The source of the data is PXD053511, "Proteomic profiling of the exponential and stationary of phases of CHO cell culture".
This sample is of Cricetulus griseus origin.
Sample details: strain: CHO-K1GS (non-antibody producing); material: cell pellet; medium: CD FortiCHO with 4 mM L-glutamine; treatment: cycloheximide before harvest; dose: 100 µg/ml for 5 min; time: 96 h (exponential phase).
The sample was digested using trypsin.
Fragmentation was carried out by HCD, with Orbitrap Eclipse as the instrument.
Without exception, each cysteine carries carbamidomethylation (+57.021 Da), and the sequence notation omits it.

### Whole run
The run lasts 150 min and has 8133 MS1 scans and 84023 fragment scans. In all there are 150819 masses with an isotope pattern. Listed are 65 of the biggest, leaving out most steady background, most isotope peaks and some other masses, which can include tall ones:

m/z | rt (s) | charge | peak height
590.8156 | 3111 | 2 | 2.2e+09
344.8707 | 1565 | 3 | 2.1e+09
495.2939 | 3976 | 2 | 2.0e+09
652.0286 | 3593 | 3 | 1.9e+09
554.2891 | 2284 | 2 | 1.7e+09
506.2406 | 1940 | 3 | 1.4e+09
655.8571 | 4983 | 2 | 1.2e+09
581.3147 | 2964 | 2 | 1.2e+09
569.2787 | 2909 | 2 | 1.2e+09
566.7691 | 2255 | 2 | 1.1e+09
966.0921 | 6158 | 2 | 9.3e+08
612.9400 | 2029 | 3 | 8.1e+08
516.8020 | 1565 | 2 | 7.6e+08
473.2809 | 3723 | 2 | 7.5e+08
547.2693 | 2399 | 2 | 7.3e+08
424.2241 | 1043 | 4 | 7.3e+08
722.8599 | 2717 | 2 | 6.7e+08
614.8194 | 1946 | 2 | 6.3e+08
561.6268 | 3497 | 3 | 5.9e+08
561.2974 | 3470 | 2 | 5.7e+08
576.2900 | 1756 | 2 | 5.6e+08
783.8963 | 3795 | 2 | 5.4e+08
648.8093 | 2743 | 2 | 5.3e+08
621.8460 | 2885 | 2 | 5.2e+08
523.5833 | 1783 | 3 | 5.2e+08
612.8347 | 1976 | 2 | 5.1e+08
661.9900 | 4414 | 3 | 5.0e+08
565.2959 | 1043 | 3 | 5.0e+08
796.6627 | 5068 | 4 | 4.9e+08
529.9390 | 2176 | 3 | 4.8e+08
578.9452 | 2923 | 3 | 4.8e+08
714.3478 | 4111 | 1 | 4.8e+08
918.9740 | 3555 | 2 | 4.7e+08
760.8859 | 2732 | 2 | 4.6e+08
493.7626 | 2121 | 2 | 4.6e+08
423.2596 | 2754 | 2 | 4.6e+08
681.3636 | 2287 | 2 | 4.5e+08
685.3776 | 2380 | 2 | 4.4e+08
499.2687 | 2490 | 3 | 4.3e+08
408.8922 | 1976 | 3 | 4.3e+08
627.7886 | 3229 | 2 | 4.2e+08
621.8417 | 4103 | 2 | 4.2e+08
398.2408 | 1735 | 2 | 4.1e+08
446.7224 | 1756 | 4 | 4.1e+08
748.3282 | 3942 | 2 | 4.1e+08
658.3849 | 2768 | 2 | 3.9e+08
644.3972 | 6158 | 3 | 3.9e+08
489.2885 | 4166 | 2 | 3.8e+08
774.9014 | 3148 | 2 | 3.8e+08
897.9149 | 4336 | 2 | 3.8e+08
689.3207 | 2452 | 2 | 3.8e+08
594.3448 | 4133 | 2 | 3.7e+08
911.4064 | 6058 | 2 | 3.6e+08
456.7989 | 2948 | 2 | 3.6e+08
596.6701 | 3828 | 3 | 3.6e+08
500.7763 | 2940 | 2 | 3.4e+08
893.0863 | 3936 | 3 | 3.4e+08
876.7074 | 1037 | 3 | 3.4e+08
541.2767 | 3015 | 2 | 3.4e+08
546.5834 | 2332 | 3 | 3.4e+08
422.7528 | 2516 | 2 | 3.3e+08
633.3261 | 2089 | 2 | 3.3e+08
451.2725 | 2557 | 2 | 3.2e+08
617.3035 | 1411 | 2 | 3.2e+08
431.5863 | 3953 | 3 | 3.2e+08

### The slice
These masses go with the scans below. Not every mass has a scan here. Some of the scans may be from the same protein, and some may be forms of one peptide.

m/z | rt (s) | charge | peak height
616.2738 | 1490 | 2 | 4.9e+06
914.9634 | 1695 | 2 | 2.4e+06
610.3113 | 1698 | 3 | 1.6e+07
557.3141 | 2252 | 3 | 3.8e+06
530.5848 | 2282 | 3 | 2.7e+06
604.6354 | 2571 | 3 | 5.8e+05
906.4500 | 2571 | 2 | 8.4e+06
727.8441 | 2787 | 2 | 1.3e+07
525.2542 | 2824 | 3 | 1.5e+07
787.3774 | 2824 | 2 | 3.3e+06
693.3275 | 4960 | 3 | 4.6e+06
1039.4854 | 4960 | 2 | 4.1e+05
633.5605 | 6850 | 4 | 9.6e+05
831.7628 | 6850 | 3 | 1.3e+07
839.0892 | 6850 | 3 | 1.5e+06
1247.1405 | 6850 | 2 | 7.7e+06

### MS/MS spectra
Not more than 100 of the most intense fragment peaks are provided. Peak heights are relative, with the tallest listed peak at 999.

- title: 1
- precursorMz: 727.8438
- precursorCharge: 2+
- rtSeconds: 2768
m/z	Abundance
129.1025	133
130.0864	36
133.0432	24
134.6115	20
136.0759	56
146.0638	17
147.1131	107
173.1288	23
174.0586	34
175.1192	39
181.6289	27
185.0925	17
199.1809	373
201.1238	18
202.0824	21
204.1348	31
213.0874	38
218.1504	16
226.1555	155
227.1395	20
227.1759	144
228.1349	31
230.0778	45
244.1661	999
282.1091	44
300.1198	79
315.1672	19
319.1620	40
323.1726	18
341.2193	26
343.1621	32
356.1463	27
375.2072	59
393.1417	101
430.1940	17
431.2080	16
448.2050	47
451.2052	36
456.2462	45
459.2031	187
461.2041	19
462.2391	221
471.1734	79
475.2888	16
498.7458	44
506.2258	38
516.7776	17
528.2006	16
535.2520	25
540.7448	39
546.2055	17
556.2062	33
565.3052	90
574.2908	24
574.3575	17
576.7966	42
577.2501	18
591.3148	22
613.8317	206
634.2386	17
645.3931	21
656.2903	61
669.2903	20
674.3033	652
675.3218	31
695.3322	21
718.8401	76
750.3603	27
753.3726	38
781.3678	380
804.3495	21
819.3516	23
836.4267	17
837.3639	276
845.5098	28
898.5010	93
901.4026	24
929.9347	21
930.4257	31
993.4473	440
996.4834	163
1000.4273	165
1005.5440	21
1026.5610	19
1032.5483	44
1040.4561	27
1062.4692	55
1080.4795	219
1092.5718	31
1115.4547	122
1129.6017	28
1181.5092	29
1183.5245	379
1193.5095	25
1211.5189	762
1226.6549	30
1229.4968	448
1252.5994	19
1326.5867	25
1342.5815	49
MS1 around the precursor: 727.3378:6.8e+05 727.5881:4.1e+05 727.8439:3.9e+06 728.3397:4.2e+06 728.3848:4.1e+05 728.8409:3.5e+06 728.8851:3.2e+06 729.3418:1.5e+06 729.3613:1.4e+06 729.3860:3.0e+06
Assignments:
y1 147.1131
y2 244.1661
y3 375.2072
y4 462.2391
y9 996.4834
y9 2+ 498.7458
y10 2+ 576.7966
b1 174.0586
b3 459.2031
b6 781.3678
b8 993.4473
b9 1080.4795
b9 2+ 540.7448
b10 1211.5189
y1-H2O 129.1025
y1-NH3 130.0864
y2-H2O 226.1555
y2-NH3 227.1395
b9-H2O 1062.4692
b10-H2O 1193.5095
a1 146.0638
a3 431.2080
a6 753.3726
a10 1183.5245
prec-H2O 2+ 718.8401
int PD-CO 185.0925
int PD 213.0874
int PDS-H2O 282.1091
int PDS 300.1198
int PPQ 323.1726
int PPQPD 535.2520
Peptide candidates: {"(+42.01)-MERPPQPDSMPK": 0.99}
Probable second peptide in the scan: IINDYYPEEDGK [z=2] - y2 204.1348, b2 227.1759, y3 319.1620, b3 341.2193, y4 448.2050, b4 456.2462, y5 577.2501, y6 674.3033, y7 837.3639, y8 1000.4273, y9 1115.4547, y10 1229.4968, y11 1342.5815

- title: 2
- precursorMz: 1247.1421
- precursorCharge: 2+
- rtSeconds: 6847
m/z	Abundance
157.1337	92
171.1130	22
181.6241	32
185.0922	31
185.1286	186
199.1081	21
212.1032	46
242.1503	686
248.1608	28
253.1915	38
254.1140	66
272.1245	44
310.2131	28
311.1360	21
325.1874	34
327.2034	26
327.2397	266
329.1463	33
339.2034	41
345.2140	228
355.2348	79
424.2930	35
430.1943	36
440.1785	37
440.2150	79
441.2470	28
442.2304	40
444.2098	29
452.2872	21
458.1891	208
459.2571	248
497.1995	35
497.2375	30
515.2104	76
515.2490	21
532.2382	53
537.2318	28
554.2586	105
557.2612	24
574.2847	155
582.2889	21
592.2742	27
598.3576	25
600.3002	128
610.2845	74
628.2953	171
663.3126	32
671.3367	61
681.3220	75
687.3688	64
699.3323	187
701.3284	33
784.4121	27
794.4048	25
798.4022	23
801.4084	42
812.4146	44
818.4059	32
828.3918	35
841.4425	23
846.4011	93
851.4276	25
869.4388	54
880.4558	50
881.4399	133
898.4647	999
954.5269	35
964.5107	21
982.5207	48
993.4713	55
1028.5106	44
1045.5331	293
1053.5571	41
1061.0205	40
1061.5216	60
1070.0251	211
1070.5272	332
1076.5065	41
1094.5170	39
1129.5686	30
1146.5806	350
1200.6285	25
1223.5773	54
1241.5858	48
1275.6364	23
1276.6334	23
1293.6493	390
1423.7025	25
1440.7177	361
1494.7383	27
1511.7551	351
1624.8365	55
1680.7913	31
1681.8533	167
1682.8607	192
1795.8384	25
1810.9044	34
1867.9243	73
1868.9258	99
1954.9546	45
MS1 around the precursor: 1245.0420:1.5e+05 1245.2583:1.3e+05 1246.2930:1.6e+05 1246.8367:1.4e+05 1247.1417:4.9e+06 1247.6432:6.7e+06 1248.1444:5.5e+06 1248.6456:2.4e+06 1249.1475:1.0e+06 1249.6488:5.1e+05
Assignments:
y2 248.1608
y3 345.2140
y4 459.2571
y5 574.2847
y6 687.3688
y7 801.4084
y8 898.4647
y9 1045.5331
y10 1146.5806
y11 1293.6493
y12 1440.7177
y13 1511.7551
y14 1624.8365
y15 1681.8533
y16 1810.9044
y17 1867.9243
y18 1954.9546
y20 2+ 1070.0251
b2 185.1286
b3 242.1503
b4 355.2348
b5 452.2872
b9 812.4146
b10 869.4388
b11 982.5207
b12 1053.5571
b13 1200.6285
y3-H2O 327.2034
y4-H2O 441.2470
y4-NH3 442.2304
y5-NH3 557.2612
y8-H2O 880.4558
y8-NH3 881.4399
y9-NH3 1028.5106
y11-H2O 1275.6364
y11-NH3 1276.6334
y12-NH3 1423.7025
y13-NH3 1494.7383
y20-H2O 2+ 1061.0205
b9-H2O 794.4048
b10-H2O 851.4276
b11-H2O 964.5107
a2 157.1337
a4 327.2397
a5 424.2930
a10 841.4425
a11 954.5269
int LG 171.1130
int PS 185.0922
int PT 199.1081
int PN 212.1032
int PSS-H2O 254.1140
int PSS 272.1245
int PNI 325.1874
int PSSG 329.1463
int PNID 440.2150
int PSSGE 458.1891
int PSSGEG 515.2104
int PNIDN 554.2586
y20-H2O 2+ iso1 1061.5216
y20 2+ iso1 1070.5272
y15 iso1 1682.8607
y17 iso1 1868.9258
Peptide candidates: {"ALGLPSSGEGLAFFTFPNIDNPTK": 0.99}

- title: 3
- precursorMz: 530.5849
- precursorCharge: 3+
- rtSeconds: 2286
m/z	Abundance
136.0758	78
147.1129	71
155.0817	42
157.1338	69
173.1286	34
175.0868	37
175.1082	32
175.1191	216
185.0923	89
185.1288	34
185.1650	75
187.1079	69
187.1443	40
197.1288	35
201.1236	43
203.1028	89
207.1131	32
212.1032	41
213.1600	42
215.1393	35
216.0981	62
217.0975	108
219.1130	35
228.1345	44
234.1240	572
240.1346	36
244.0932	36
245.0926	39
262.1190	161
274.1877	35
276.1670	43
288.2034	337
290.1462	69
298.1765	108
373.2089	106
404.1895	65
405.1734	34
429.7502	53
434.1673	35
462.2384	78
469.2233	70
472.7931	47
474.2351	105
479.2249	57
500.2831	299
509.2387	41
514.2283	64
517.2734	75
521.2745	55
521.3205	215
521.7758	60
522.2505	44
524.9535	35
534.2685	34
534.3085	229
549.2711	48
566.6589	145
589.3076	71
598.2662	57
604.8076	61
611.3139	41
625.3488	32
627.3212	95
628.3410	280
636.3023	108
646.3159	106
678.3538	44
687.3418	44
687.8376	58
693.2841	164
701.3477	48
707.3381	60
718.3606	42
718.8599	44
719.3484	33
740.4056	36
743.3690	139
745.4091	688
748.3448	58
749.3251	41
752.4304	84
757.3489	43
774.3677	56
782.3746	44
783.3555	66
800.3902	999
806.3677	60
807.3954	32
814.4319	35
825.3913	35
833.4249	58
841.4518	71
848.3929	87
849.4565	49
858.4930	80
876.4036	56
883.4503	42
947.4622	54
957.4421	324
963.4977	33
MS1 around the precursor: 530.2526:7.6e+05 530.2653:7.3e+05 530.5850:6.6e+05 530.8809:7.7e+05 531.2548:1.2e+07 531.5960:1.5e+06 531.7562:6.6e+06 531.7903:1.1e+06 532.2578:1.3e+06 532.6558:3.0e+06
Assignments:
y1 175.1191
y3 469.2233
y4 598.2662
b4 2+ 240.1346
b6 678.3538
b7 807.3954
y4-CH4SO 534.2685
y6-CH4SO 719.3484
y7-CH4SO 848.3929
b5-H2O 589.3076
a2 201.1236
Peptide candidates: {"EVHIQAENAEFM(+15.99)R": 0.90}
Probable second peptide in the scan: NFGDQPDIR [z=2] - b2 262.1190, y2 288.2034, b4 434.1673, y4 500.2831, y5 628.3410, y6 743.3690, y7 800.3902, y8 947.4622

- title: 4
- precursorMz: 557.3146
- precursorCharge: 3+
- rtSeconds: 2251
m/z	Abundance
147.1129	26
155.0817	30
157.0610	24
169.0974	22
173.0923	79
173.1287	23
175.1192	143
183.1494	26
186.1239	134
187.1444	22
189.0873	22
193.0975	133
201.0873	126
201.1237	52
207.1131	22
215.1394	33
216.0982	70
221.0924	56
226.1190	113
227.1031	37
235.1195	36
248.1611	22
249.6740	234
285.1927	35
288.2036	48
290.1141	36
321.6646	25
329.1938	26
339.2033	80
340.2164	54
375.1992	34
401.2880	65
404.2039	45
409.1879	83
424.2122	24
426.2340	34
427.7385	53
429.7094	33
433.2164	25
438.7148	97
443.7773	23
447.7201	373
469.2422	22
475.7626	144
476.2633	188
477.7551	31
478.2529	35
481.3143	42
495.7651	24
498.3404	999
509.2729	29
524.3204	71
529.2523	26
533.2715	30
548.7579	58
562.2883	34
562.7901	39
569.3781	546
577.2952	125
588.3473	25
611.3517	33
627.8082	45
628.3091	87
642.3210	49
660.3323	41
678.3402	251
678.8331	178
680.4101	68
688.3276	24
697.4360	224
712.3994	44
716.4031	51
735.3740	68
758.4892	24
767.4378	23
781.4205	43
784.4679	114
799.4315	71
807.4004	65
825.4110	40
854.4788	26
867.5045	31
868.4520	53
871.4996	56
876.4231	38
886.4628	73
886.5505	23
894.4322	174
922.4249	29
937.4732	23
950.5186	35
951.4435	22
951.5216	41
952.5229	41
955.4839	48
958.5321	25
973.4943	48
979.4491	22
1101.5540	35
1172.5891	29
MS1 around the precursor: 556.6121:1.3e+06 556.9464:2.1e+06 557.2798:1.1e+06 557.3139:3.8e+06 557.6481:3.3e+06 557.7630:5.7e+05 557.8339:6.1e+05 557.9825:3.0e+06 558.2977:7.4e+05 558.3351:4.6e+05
Assignments:
y1 175.1192
y2 288.2036
y3 401.2880
y4 498.3404
y4 2+ 249.6740
y5 569.3781
y5 2+ 285.1927
y6 697.4360
y7 784.4679
y8 871.4996
y9 958.5321
b2 186.1239
b5 524.3204
b6 611.3517
b7 712.3994
b8 799.4315
b9 886.4628
b10 973.4943
b11 1101.5540
b12 1172.5891
y4-NH3 481.3143
y6-NH3 680.4101
y7-NH3 767.4378
y8-NH3 854.4788
y8-NH3 2+ 427.7385
b2-NH3 169.0974
b8-H2O 781.4205
b9-H2O 868.4520
b10-H2O 955.4839
int IS-CO 173.1287
int ST 189.0873
int IS 201.1237
int SQ 216.0982
int PQ 226.1190
int PQI 339.2033
int PQIS 426.2340
Peptide candidates: {"GKPQISTSSSQAPLLR": 0.99}

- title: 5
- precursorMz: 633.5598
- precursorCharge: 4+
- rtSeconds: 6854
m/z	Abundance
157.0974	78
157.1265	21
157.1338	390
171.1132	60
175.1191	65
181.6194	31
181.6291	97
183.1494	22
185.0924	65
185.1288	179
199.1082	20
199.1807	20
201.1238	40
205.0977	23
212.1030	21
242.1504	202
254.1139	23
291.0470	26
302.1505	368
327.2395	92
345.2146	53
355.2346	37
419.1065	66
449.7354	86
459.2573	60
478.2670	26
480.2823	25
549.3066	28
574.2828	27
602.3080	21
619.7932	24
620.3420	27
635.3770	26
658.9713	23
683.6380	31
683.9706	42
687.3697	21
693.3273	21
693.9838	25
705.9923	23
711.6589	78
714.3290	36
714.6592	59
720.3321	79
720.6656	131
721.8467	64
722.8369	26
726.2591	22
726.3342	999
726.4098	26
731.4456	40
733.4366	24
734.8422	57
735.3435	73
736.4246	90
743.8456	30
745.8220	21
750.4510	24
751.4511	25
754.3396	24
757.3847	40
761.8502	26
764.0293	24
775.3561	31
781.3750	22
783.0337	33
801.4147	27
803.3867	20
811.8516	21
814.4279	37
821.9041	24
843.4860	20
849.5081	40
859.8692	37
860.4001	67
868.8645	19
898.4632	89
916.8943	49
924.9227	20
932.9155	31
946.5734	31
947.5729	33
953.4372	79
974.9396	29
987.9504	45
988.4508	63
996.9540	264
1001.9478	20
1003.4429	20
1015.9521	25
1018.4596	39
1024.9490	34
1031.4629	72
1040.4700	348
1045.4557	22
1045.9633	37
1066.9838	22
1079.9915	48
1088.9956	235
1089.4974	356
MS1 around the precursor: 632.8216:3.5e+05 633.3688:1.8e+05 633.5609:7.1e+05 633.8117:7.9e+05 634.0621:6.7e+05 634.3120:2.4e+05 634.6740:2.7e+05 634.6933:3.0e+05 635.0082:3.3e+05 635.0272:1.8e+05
Assignments: no assignments
Peptide candidates: unassigned

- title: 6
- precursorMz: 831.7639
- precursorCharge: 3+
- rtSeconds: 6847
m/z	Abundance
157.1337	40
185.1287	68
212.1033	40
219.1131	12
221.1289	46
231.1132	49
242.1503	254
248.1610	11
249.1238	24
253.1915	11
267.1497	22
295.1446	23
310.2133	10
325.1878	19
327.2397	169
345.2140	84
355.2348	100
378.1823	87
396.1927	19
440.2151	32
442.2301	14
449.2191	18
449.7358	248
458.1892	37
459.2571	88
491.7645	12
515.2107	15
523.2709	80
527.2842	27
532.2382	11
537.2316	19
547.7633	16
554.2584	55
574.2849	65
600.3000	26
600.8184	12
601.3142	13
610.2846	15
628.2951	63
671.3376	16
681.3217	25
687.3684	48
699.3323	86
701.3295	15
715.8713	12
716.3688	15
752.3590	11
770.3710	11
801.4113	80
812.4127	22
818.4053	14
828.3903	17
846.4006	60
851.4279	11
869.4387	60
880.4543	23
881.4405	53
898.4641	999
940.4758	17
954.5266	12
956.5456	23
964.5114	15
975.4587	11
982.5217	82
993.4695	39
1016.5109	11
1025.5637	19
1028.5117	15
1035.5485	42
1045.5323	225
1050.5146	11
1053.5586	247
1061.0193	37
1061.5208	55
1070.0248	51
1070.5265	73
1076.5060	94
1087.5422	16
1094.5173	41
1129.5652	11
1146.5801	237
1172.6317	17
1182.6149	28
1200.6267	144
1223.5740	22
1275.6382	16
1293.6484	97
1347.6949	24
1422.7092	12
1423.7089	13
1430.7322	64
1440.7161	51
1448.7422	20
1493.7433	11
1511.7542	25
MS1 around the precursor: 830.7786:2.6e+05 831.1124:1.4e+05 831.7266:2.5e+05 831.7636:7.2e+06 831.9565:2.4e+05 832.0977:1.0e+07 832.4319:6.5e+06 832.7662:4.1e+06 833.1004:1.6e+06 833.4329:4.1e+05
Same neutral mass as scan 2, at another charge and at about the same time. The peaks in common include scan 2's y7, y8, y9, y10, y11, y12, y13 and y20 2+.
Assignments:
y2 248.1610
y3 345.2140
y4 459.2571
y5 574.2849
y6 687.3684
y7 801.4113
y8 898.4641
y8 2+ 449.7358
y9 1045.5323
y9 2+ 523.2709
y10 1146.5801
y11 1293.6484
y12 1440.7161
y13 1511.7542
y20 2+ 1070.0248
b2 185.1287
b3 242.1503
b4 355.2348
b9 812.4127
b10 869.4387
b11 982.5217
b12 1053.5586
b13 1200.6267
b14 1347.6949
b15 1448.7422
y4-NH3 442.2301
y4-H2O 2+ 221.1289
y8-H2O 880.4543
y8-NH3 881.4405
y9-NH3 1028.5117
y11-H2O 1275.6382
y12-H2O 1422.7092
y13-H2O 1493.7433
y20-H2O 2+ 1061.0193
y20-NH3 2+ 1061.5208
b10-H2O 851.4279
b11-H2O 964.5114
b12-H2O 1035.5485
b13-H2O 1182.6149
b15-H2O 1430.7322
a2 157.1337
a4 327.2397
a11 954.5266
a12 1025.5637
a13 1172.6317
int PN 212.1033
int AF 219.1131
int FT-H2O 231.1132
int FT 249.1238
int FF-CO 267.1497
int FF 295.1446
int PNI 325.1878
int FFT-H2O 378.1823
int FFT 396.1927
int PNID 440.2151
int PSSGE 458.1892
int PSSGEG 515.2107
int PNIDN 554.2584
y20 2+ iso1 1070.5265
y12-H2O iso1 1423.7089
Peptide candidates: {"ALGLPSSGEGLAFFTFPNIDNPTK": 0.99}

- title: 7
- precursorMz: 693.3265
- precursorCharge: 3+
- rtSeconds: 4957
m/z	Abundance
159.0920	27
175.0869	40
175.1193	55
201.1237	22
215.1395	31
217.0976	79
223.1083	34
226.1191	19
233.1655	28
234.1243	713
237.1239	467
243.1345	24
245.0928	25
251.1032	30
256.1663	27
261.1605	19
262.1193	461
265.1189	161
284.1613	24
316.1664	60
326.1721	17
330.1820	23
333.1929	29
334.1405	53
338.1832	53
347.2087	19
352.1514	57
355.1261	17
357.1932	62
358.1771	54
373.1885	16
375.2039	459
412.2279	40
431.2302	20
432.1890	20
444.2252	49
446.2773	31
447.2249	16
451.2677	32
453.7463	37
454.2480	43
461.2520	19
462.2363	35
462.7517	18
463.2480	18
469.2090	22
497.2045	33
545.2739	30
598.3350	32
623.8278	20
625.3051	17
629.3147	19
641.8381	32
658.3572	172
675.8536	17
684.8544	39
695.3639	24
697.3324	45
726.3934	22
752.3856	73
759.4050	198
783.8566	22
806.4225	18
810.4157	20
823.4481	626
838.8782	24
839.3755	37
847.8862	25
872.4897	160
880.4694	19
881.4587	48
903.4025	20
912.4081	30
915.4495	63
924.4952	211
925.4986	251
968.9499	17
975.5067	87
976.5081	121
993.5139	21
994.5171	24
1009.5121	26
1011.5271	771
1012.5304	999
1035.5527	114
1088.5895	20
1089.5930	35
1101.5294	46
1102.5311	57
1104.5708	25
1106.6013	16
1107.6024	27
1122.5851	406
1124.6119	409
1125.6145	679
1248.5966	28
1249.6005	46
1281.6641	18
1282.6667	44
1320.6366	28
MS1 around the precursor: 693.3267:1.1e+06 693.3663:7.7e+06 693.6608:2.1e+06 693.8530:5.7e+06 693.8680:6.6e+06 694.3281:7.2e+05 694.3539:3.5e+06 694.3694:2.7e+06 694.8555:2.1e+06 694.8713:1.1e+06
Assignments:
y3 461.2520
y5 695.3639
y6 752.3856
y7 915.4495
y8 1101.5294
y9 1248.5966
b3 256.1663
y3-NH3 444.2252
y13-NH3 2+ 838.8782
immonium W 159.0920
y13-NH3 2+ iso1 839.3755
y8 iso1 1102.5311
Peptide candidates: {"AALEQDMAFWYGPHWQK": 0.90}
Probable second peptide in the scan: NFLSTPQFLYR [z=2] - y1 175.1193, b2 262.1193, y2 338.1832, b3 375.2039, y3 451.2677, b4 462.2363, y4 598.3350, y5 726.3934, y6 823.4481, y7 924.4952, y8 1011.5271, y9 1124.6119

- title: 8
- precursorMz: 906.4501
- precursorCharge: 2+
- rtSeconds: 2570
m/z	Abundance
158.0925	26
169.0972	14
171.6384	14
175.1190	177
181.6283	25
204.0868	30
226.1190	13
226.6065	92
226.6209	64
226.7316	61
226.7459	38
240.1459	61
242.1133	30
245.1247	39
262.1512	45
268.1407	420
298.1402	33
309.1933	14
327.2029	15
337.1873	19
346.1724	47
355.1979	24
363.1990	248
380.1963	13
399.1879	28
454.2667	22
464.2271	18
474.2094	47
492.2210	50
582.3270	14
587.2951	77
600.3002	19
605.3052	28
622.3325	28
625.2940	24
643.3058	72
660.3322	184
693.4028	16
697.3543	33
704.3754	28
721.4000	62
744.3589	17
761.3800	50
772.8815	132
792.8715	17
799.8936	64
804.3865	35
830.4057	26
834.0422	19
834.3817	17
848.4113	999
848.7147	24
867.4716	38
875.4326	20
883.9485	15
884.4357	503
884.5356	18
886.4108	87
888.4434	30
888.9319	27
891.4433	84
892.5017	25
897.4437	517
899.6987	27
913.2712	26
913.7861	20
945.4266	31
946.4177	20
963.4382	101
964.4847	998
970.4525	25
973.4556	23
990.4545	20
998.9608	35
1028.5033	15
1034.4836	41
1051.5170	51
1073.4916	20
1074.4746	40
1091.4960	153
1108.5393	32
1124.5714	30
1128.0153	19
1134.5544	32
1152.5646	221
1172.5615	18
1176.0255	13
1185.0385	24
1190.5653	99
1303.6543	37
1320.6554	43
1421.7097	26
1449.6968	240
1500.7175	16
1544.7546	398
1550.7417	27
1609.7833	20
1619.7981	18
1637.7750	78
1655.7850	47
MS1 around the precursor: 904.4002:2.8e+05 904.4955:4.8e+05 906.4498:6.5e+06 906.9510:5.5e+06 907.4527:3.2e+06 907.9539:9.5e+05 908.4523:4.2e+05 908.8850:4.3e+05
Assignments:
y1 175.1190
y2 262.1512
y3 363.1990
y6 660.3322
y7 761.3800
y8 848.4113
y9 963.4382
y10 1091.4960
y11 1190.5653
y12 1303.6543
y15 1544.7546
y15 2+ 772.8815
b2 268.1407
b6 622.3325
b7 721.4000
b9 964.4847
b10 1051.5170
b11 1152.5646
b13 1320.6554
b14 1449.6968
b15 1550.7417
b16 1637.7750
y1-NH3 158.0925
y2-NH3 245.1247
y3-NH3 346.1724
y6-NH3 643.3058
y7-NH3 744.3589
y8-H2O 830.4057
y9-H2O 945.4266
y9-NH3 946.4177
y10-H2O 1073.4916
y10-NH3 1074.4746
y11-H2O 1172.5615
b5-NH3 492.2210
b6-NH3 605.3052
b7-NH3 704.3754
b10-NH3 1034.4836
b11-H2O 1134.5544
a2 240.1459
a7 693.4028
a11 1124.5714
a14 1421.7097
a16 1609.7833
prec-H2O 2+ 897.4437
int PA 169.0972
int PGS 242.1133
int PAE 298.1402
int PGSL 355.1979
int TPAE 399.1879
int PGSLV 454.2667
int PGSLVQ 582.3270
Peptide candidates: {"(-17.03)-QRPGSLVQDSTPAETSR": 0.99}

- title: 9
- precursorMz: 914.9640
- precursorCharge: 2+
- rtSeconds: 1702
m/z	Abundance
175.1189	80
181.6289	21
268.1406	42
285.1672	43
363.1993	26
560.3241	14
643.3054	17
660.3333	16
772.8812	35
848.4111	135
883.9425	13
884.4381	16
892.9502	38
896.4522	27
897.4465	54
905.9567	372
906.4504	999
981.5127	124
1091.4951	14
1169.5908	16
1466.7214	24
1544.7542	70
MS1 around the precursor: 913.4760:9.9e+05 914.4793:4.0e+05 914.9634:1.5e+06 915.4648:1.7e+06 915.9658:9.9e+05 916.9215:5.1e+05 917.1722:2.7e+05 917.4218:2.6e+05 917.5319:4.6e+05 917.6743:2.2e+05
Relative to scan 8, the neutral mass is about 17.03 Da heavier. Shared peaks include that scan's y1, y3, y6, y8, y10, y15 and y15 2+. Moved by the same mass: scan 8's b2 to 285.1672, b9 to 981.5127, b11 to 1169.5908, b14 to 1466.7214.
Assignments:
y1 175.1189
y3 363.1993
y6 660.3333
y8 848.4111
y10 1091.4951
y15 1544.7542
y15 2+ 772.8812
b2 285.1672
b9 981.5127
b11 1169.5908
b14 1466.7214
y6-NH3 643.3054
b2-NH3 268.1406
prec-H2O 2+ 905.9567
prec-NH3 2+ 906.4504
Peptide candidates: {"QRPGSLVQDSTPAETSR": 0.90}

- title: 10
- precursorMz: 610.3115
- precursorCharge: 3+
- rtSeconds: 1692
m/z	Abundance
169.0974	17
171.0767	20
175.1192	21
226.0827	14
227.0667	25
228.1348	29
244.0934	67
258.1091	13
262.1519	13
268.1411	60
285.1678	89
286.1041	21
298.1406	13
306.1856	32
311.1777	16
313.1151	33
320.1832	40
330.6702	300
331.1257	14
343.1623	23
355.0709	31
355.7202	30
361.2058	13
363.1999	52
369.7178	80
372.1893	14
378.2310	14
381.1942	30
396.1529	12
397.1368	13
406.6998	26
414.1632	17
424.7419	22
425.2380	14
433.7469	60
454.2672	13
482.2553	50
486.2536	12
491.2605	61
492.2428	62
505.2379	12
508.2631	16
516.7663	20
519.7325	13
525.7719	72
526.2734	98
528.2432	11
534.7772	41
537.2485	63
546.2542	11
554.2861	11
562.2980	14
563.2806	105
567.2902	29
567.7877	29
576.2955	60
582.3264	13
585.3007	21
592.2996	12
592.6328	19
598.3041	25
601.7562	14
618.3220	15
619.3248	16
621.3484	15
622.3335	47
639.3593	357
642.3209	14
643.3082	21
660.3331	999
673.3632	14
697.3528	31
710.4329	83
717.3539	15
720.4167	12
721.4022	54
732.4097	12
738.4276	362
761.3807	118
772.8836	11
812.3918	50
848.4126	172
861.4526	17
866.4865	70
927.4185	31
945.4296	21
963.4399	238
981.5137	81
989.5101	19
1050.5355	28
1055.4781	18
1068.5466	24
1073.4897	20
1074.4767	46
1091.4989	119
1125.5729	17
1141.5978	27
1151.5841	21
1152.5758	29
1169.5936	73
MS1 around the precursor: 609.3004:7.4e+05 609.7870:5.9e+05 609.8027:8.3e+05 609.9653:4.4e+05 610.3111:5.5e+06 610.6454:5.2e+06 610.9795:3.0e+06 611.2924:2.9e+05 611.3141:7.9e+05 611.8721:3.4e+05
The same neutral mass as scan 9, at another charge and at about the same time. Shared peaks include that scan's b9, b11, y1, y3, y6, y8, y10 and y15 2+.
Assignments:
y1 175.1192
y2 262.1519
y3 363.1999
y4 492.2428
y5 563.2806
y6 660.3331
y6 2+ 330.6702
y7 761.3807
y7 2+ 381.1942
y8 848.4126
y9 963.4399
y10 1091.4989
y10 2+ 546.2542
y15 2+ 772.8836
b2 285.1678
b5 526.2734
b6 639.3593
b6 2+ 320.1832
b7 738.4276
b7 2+ 369.7178
b8 866.4865
b8 2+ 433.7469
b9 981.5137
b9 2+ 491.2605
b10 1068.5466
b10 2+ 534.7772
b11 1169.5936
b11 2+ 585.3007
y6-H2O 642.3209
y6-NH3 643.3082
y7-H2O 2+ 372.1893
y9-H2O 945.4296
y10-H2O 1073.4897
y10-NH3 1074.4767
y10-H2O 2+ 537.2485
b2-NH3 268.1411
b5-H2O 508.2631
b6-H2O 621.3484
b6-NH3 622.3335
b6-H2O 2+ 311.1777
b7-H2O 720.4167
b7-NH3 721.4022
b7-NH3 2+ 361.2058
b8-H2O 2+ 424.7419
b8-NH3 2+ 425.2380
b9-H2O 2+ 482.2553
b10-H2O 1050.5355
b10-H2O 2+ 525.7719
b11-H2O 1151.5841
b11-NH3 1152.5758
b11-H2O 2+ 576.2955
a7 710.4329
a11 1141.5978
int PA 169.0974
int VQ 228.1348
int QD 244.0934
int PAE 298.1406
int QDS-H2O 313.1151
int QDS 331.1257
int VQD 343.1623
int PGSLV 454.2672
int PGSLVQ 582.3264
Peptide candidates: {"QRPGSLVQDSTPAETSR": 0.99}

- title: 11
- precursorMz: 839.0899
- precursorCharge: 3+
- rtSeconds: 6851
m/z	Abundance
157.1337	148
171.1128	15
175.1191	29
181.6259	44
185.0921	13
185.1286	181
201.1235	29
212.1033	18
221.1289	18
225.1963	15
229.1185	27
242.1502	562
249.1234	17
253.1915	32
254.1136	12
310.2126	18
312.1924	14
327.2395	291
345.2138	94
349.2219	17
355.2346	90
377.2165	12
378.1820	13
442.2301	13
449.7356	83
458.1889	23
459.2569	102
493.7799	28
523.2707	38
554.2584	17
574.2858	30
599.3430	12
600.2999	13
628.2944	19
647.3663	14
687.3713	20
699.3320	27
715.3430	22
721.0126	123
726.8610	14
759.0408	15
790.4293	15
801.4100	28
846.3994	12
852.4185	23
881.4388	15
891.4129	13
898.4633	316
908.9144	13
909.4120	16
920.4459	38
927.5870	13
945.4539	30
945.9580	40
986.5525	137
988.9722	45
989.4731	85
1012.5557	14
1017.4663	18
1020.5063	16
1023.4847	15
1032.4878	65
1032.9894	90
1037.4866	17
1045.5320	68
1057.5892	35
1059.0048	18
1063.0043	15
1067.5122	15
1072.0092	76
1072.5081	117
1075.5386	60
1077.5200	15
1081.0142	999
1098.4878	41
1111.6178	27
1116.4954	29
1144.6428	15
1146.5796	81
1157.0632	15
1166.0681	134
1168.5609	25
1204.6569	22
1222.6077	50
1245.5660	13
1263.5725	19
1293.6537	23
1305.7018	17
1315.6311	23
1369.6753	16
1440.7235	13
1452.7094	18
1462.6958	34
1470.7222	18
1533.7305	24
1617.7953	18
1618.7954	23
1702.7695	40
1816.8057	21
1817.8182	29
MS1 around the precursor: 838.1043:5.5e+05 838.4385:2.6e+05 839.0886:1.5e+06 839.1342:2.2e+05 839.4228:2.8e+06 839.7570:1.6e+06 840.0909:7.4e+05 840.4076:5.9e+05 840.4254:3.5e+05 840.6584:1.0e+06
Relative to scan 6, the neutral mass is about 21.98 Da heavier. Shared peaks include scan 6's y7, y8, y8 2+, y9, y9 2+, y10, y11 and y12. Shifted by that mass: that scan's b10 to 891.4129, b12 to 1075.5386, b13 to 1222.6077, b14 to 1369.6753, b15 to 1470.7222.
Assignments:
y3 345.2138
y4 459.2569
y5 574.2858
y6 687.3713
y7 801.4100
y8 898.4633
y8 2+ 449.7356
y9 1045.5320
y9 2+ 523.2707
y10 1146.5796
y11 1293.6537
y12 1440.7235
y17 2+ 945.4539
y18 2+ 988.9722
y19 2+ 1032.4878
y20 2+ 1081.0142
y22 2+ 1166.0681
b2 185.1286
b3 242.1502
b4 355.2346
b10 891.4129
b12 1075.5386
b13 1222.6077
b14 1369.6753
b15 1470.7222
b16 1617.7953
y4-NH3 442.2301
y4-H2O 2+ 221.1289
y8-NH3 881.4388
y19-H2O 2+ 1023.4847
y20-H2O 2+ 1072.0092
y20-NH3 2+ 1072.5081
y22-H2O 2+ 1157.0632
b15-H2O 1452.7094
a2 157.1337
a4 327.2395
int LG 171.1128
int PS 185.0921
int ID-CO 201.1235
int PN 212.1033
int ID 229.1185
int FT 249.1234
int PNIDN 554.2584
y17 2+ iso1 945.9580
y18 2+ iso1 989.4731
y19 2+ iso1 1032.9894
b16 iso1 1618.7954
Peptide candidates: {"ALGLPSSGEGLAFFTFPNIDNPTK + a sodium ion in place of a proton (+21.982 Da) (site open)": 0.90}

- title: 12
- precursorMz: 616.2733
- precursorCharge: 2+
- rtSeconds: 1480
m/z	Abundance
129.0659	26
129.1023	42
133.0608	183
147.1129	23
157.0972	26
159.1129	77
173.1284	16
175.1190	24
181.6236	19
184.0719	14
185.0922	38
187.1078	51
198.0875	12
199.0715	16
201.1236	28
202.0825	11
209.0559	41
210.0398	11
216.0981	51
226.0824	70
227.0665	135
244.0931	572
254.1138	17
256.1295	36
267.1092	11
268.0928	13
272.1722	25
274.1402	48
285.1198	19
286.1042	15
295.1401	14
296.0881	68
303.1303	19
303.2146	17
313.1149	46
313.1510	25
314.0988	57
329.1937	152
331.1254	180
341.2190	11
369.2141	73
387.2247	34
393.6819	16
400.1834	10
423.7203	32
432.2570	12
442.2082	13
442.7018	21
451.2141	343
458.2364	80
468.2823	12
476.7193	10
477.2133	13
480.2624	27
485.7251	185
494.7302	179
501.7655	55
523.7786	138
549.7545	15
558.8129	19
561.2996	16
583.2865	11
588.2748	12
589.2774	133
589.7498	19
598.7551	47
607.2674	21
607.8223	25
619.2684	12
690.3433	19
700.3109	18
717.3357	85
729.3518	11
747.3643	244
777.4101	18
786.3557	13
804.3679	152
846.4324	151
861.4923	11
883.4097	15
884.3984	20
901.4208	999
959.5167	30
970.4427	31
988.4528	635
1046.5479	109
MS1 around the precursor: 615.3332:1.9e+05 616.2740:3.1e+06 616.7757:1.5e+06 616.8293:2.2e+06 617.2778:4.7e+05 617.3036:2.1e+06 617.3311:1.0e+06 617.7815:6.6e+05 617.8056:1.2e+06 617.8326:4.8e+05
Assignments:
y1 175.1190
y2 272.1722
y3 329.1937
y4 458.2364
y5 589.2774
y5 2+ 295.1401
y6 717.3357
y7 804.3679
y8 901.4208
y8 2+ 451.2141
y9 988.4528
y9 2+ 494.7302
b2 244.0931
b3 331.1254
y6-NH3 700.3109
y7-H2O 786.3557
y7-H2O 2+ 393.6819
y8-H2O 883.4097
y8-NH3 884.3984
y8-H2O 2+ 442.2082
y8-NH3 2+ 442.7018
y9-H2O 970.4427
y9-H2O 2+ 485.7251
y10-H2O 2+ 549.7545
b2-H2O 226.0824
b2-NH3 227.0665
b3-H2O 313.1149
b3-NH3 314.0988
a2 216.0981
a3 303.1303
prec-H2O 2+ 607.2674
int SP-CO 157.0972
int SP 185.0922
int QSP 313.1510
int QSPS 400.1834
Peptide candidates: {"DQSPSQMEGPR": 0.99}
Probable second peptide in the scan: SVSLVGEEERK [z=2] - y1 147.1129, b2 187.1078, b3 274.1402, y2 303.2146, b4 387.2247, y3 432.2570, y4 561.2996, y5 690.3433, y6 747.3643, y7 846.4324, y8 959.5167, y9 1046.5479

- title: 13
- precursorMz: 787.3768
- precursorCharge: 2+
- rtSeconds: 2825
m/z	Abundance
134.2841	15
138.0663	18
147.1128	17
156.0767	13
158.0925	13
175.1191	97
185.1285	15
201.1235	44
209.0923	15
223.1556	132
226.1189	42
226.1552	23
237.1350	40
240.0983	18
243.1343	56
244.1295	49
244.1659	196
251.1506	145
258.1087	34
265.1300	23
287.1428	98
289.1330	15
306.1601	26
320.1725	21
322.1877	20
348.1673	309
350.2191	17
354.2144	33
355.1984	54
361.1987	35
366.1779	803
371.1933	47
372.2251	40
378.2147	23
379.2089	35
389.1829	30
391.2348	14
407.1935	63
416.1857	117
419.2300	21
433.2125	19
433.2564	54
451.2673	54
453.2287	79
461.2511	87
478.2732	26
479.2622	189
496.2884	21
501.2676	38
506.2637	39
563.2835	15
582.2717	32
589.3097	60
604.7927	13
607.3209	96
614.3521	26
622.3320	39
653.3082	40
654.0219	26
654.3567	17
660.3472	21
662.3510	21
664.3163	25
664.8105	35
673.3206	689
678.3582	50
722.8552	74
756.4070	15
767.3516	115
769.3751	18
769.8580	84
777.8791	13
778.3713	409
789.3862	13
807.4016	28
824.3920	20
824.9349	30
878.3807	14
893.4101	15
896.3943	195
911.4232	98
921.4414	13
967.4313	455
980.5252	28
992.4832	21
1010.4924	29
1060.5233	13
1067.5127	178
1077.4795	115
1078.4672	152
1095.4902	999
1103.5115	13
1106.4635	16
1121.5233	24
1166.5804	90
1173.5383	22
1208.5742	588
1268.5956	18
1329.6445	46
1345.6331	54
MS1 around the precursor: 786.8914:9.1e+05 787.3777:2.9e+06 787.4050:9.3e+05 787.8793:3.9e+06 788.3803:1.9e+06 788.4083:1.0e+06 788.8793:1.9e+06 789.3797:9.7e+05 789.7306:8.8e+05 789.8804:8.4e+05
Relative to scan 3, this peptide measures about 15.99 Da lighter. Recurring here: scan 3's b6, b7 and y1. Moved by the same mass: that scan's y3 to 453.2287, y4 to 582.2717.
Assignments:
y1 175.1191
y2 306.1601
y3 453.2287
y4 582.2717
y5 653.3082
y6 767.3516
y7 896.3943
y8 967.4313
y9 1095.4902
y10 1208.5742
y10 2+ 604.7927
y11 1345.6331
y11 2+ 673.3206
y12 2+ 722.8552
b3 366.1779
b4 479.2622
b5 607.3209
b6 678.3582
b7 807.4016
b8 921.4414
b9 992.4832
b10 1121.5233
b11 1268.5956
y1-NH3 158.0925
y2-NH3 289.1330
y7-H2O 878.3807
y9-H2O 1077.4795
y9-NH3 1078.4672
y11-H2O 2+ 664.3163
y11-NH3 2+ 664.8105
b3-H2O 348.1673
b4-H2O 461.2511
b5-H2O 589.3097
b6-H2O 660.3472
b7-H2O 789.3862
b10-H2O 1103.5115
a2 201.1235
a4 451.2673
prec-H2O 2+ 778.3713
int HI-CO 223.1556
int VH 237.1350
int HI 251.1506
int VHI 350.2191
int HIQ 379.2089
Peptide candidates: {"EVHIQAENAEFMR": 0.99}

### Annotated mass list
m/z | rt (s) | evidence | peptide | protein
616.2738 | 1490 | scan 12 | DQSPSQMEGPR | Hmox1
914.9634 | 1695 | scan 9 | QRPGSLVQDSTPAETSR | Hmox1
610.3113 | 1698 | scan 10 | QRPGSLVQDSTPAETSR | Hmox1
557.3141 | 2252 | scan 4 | GKPQISTSSSQAPLLR | Hmox1
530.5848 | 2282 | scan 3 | EVHIQAENAEFM(+15.99)R | Hmox1
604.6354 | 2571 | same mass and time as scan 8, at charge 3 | (-17.03)-QRPGSLVQDSTPAETSR | Hmox1
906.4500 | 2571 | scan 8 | (-17.03)-QRPGSLVQDSTPAETSR | Hmox1
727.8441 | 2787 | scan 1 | (+42.01)-MERPPQPDSMPK | Hmox1
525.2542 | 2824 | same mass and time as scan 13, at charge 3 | EVHIQAENAEFMR | Hmox1
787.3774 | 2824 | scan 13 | EVHIQAENAEFMR | Hmox1
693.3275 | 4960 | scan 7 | AALEQDMAFWYGPHWQK | Hmox1
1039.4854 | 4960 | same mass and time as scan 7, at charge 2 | AALEQDMAFWYGPHWQK | Hmox1
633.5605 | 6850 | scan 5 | unassigned | -
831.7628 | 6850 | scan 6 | ALGLPSSGEGLAFFTFPNIDNPTK | Hmox1
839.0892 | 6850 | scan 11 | ALGLPSSGEGLAFFTFPNIDNPTK with a sodium ion in place of a proton (+21.982 Da) (unlocalised) | Hmox1
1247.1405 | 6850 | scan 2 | ALGLPSSGEGLAFFTFPNIDNPTK | Hmox1

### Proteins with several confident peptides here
- Scans 1, 2, 3, 4, 6, 7, 8, 9, 10, 11, 12 and 13: 7 peptides of Heme oxygenase (Hmox1, G3IAI6). These scans cover residues 1-12, 24-36, 88-104, 155-178 and 228-271 of its 290 residues.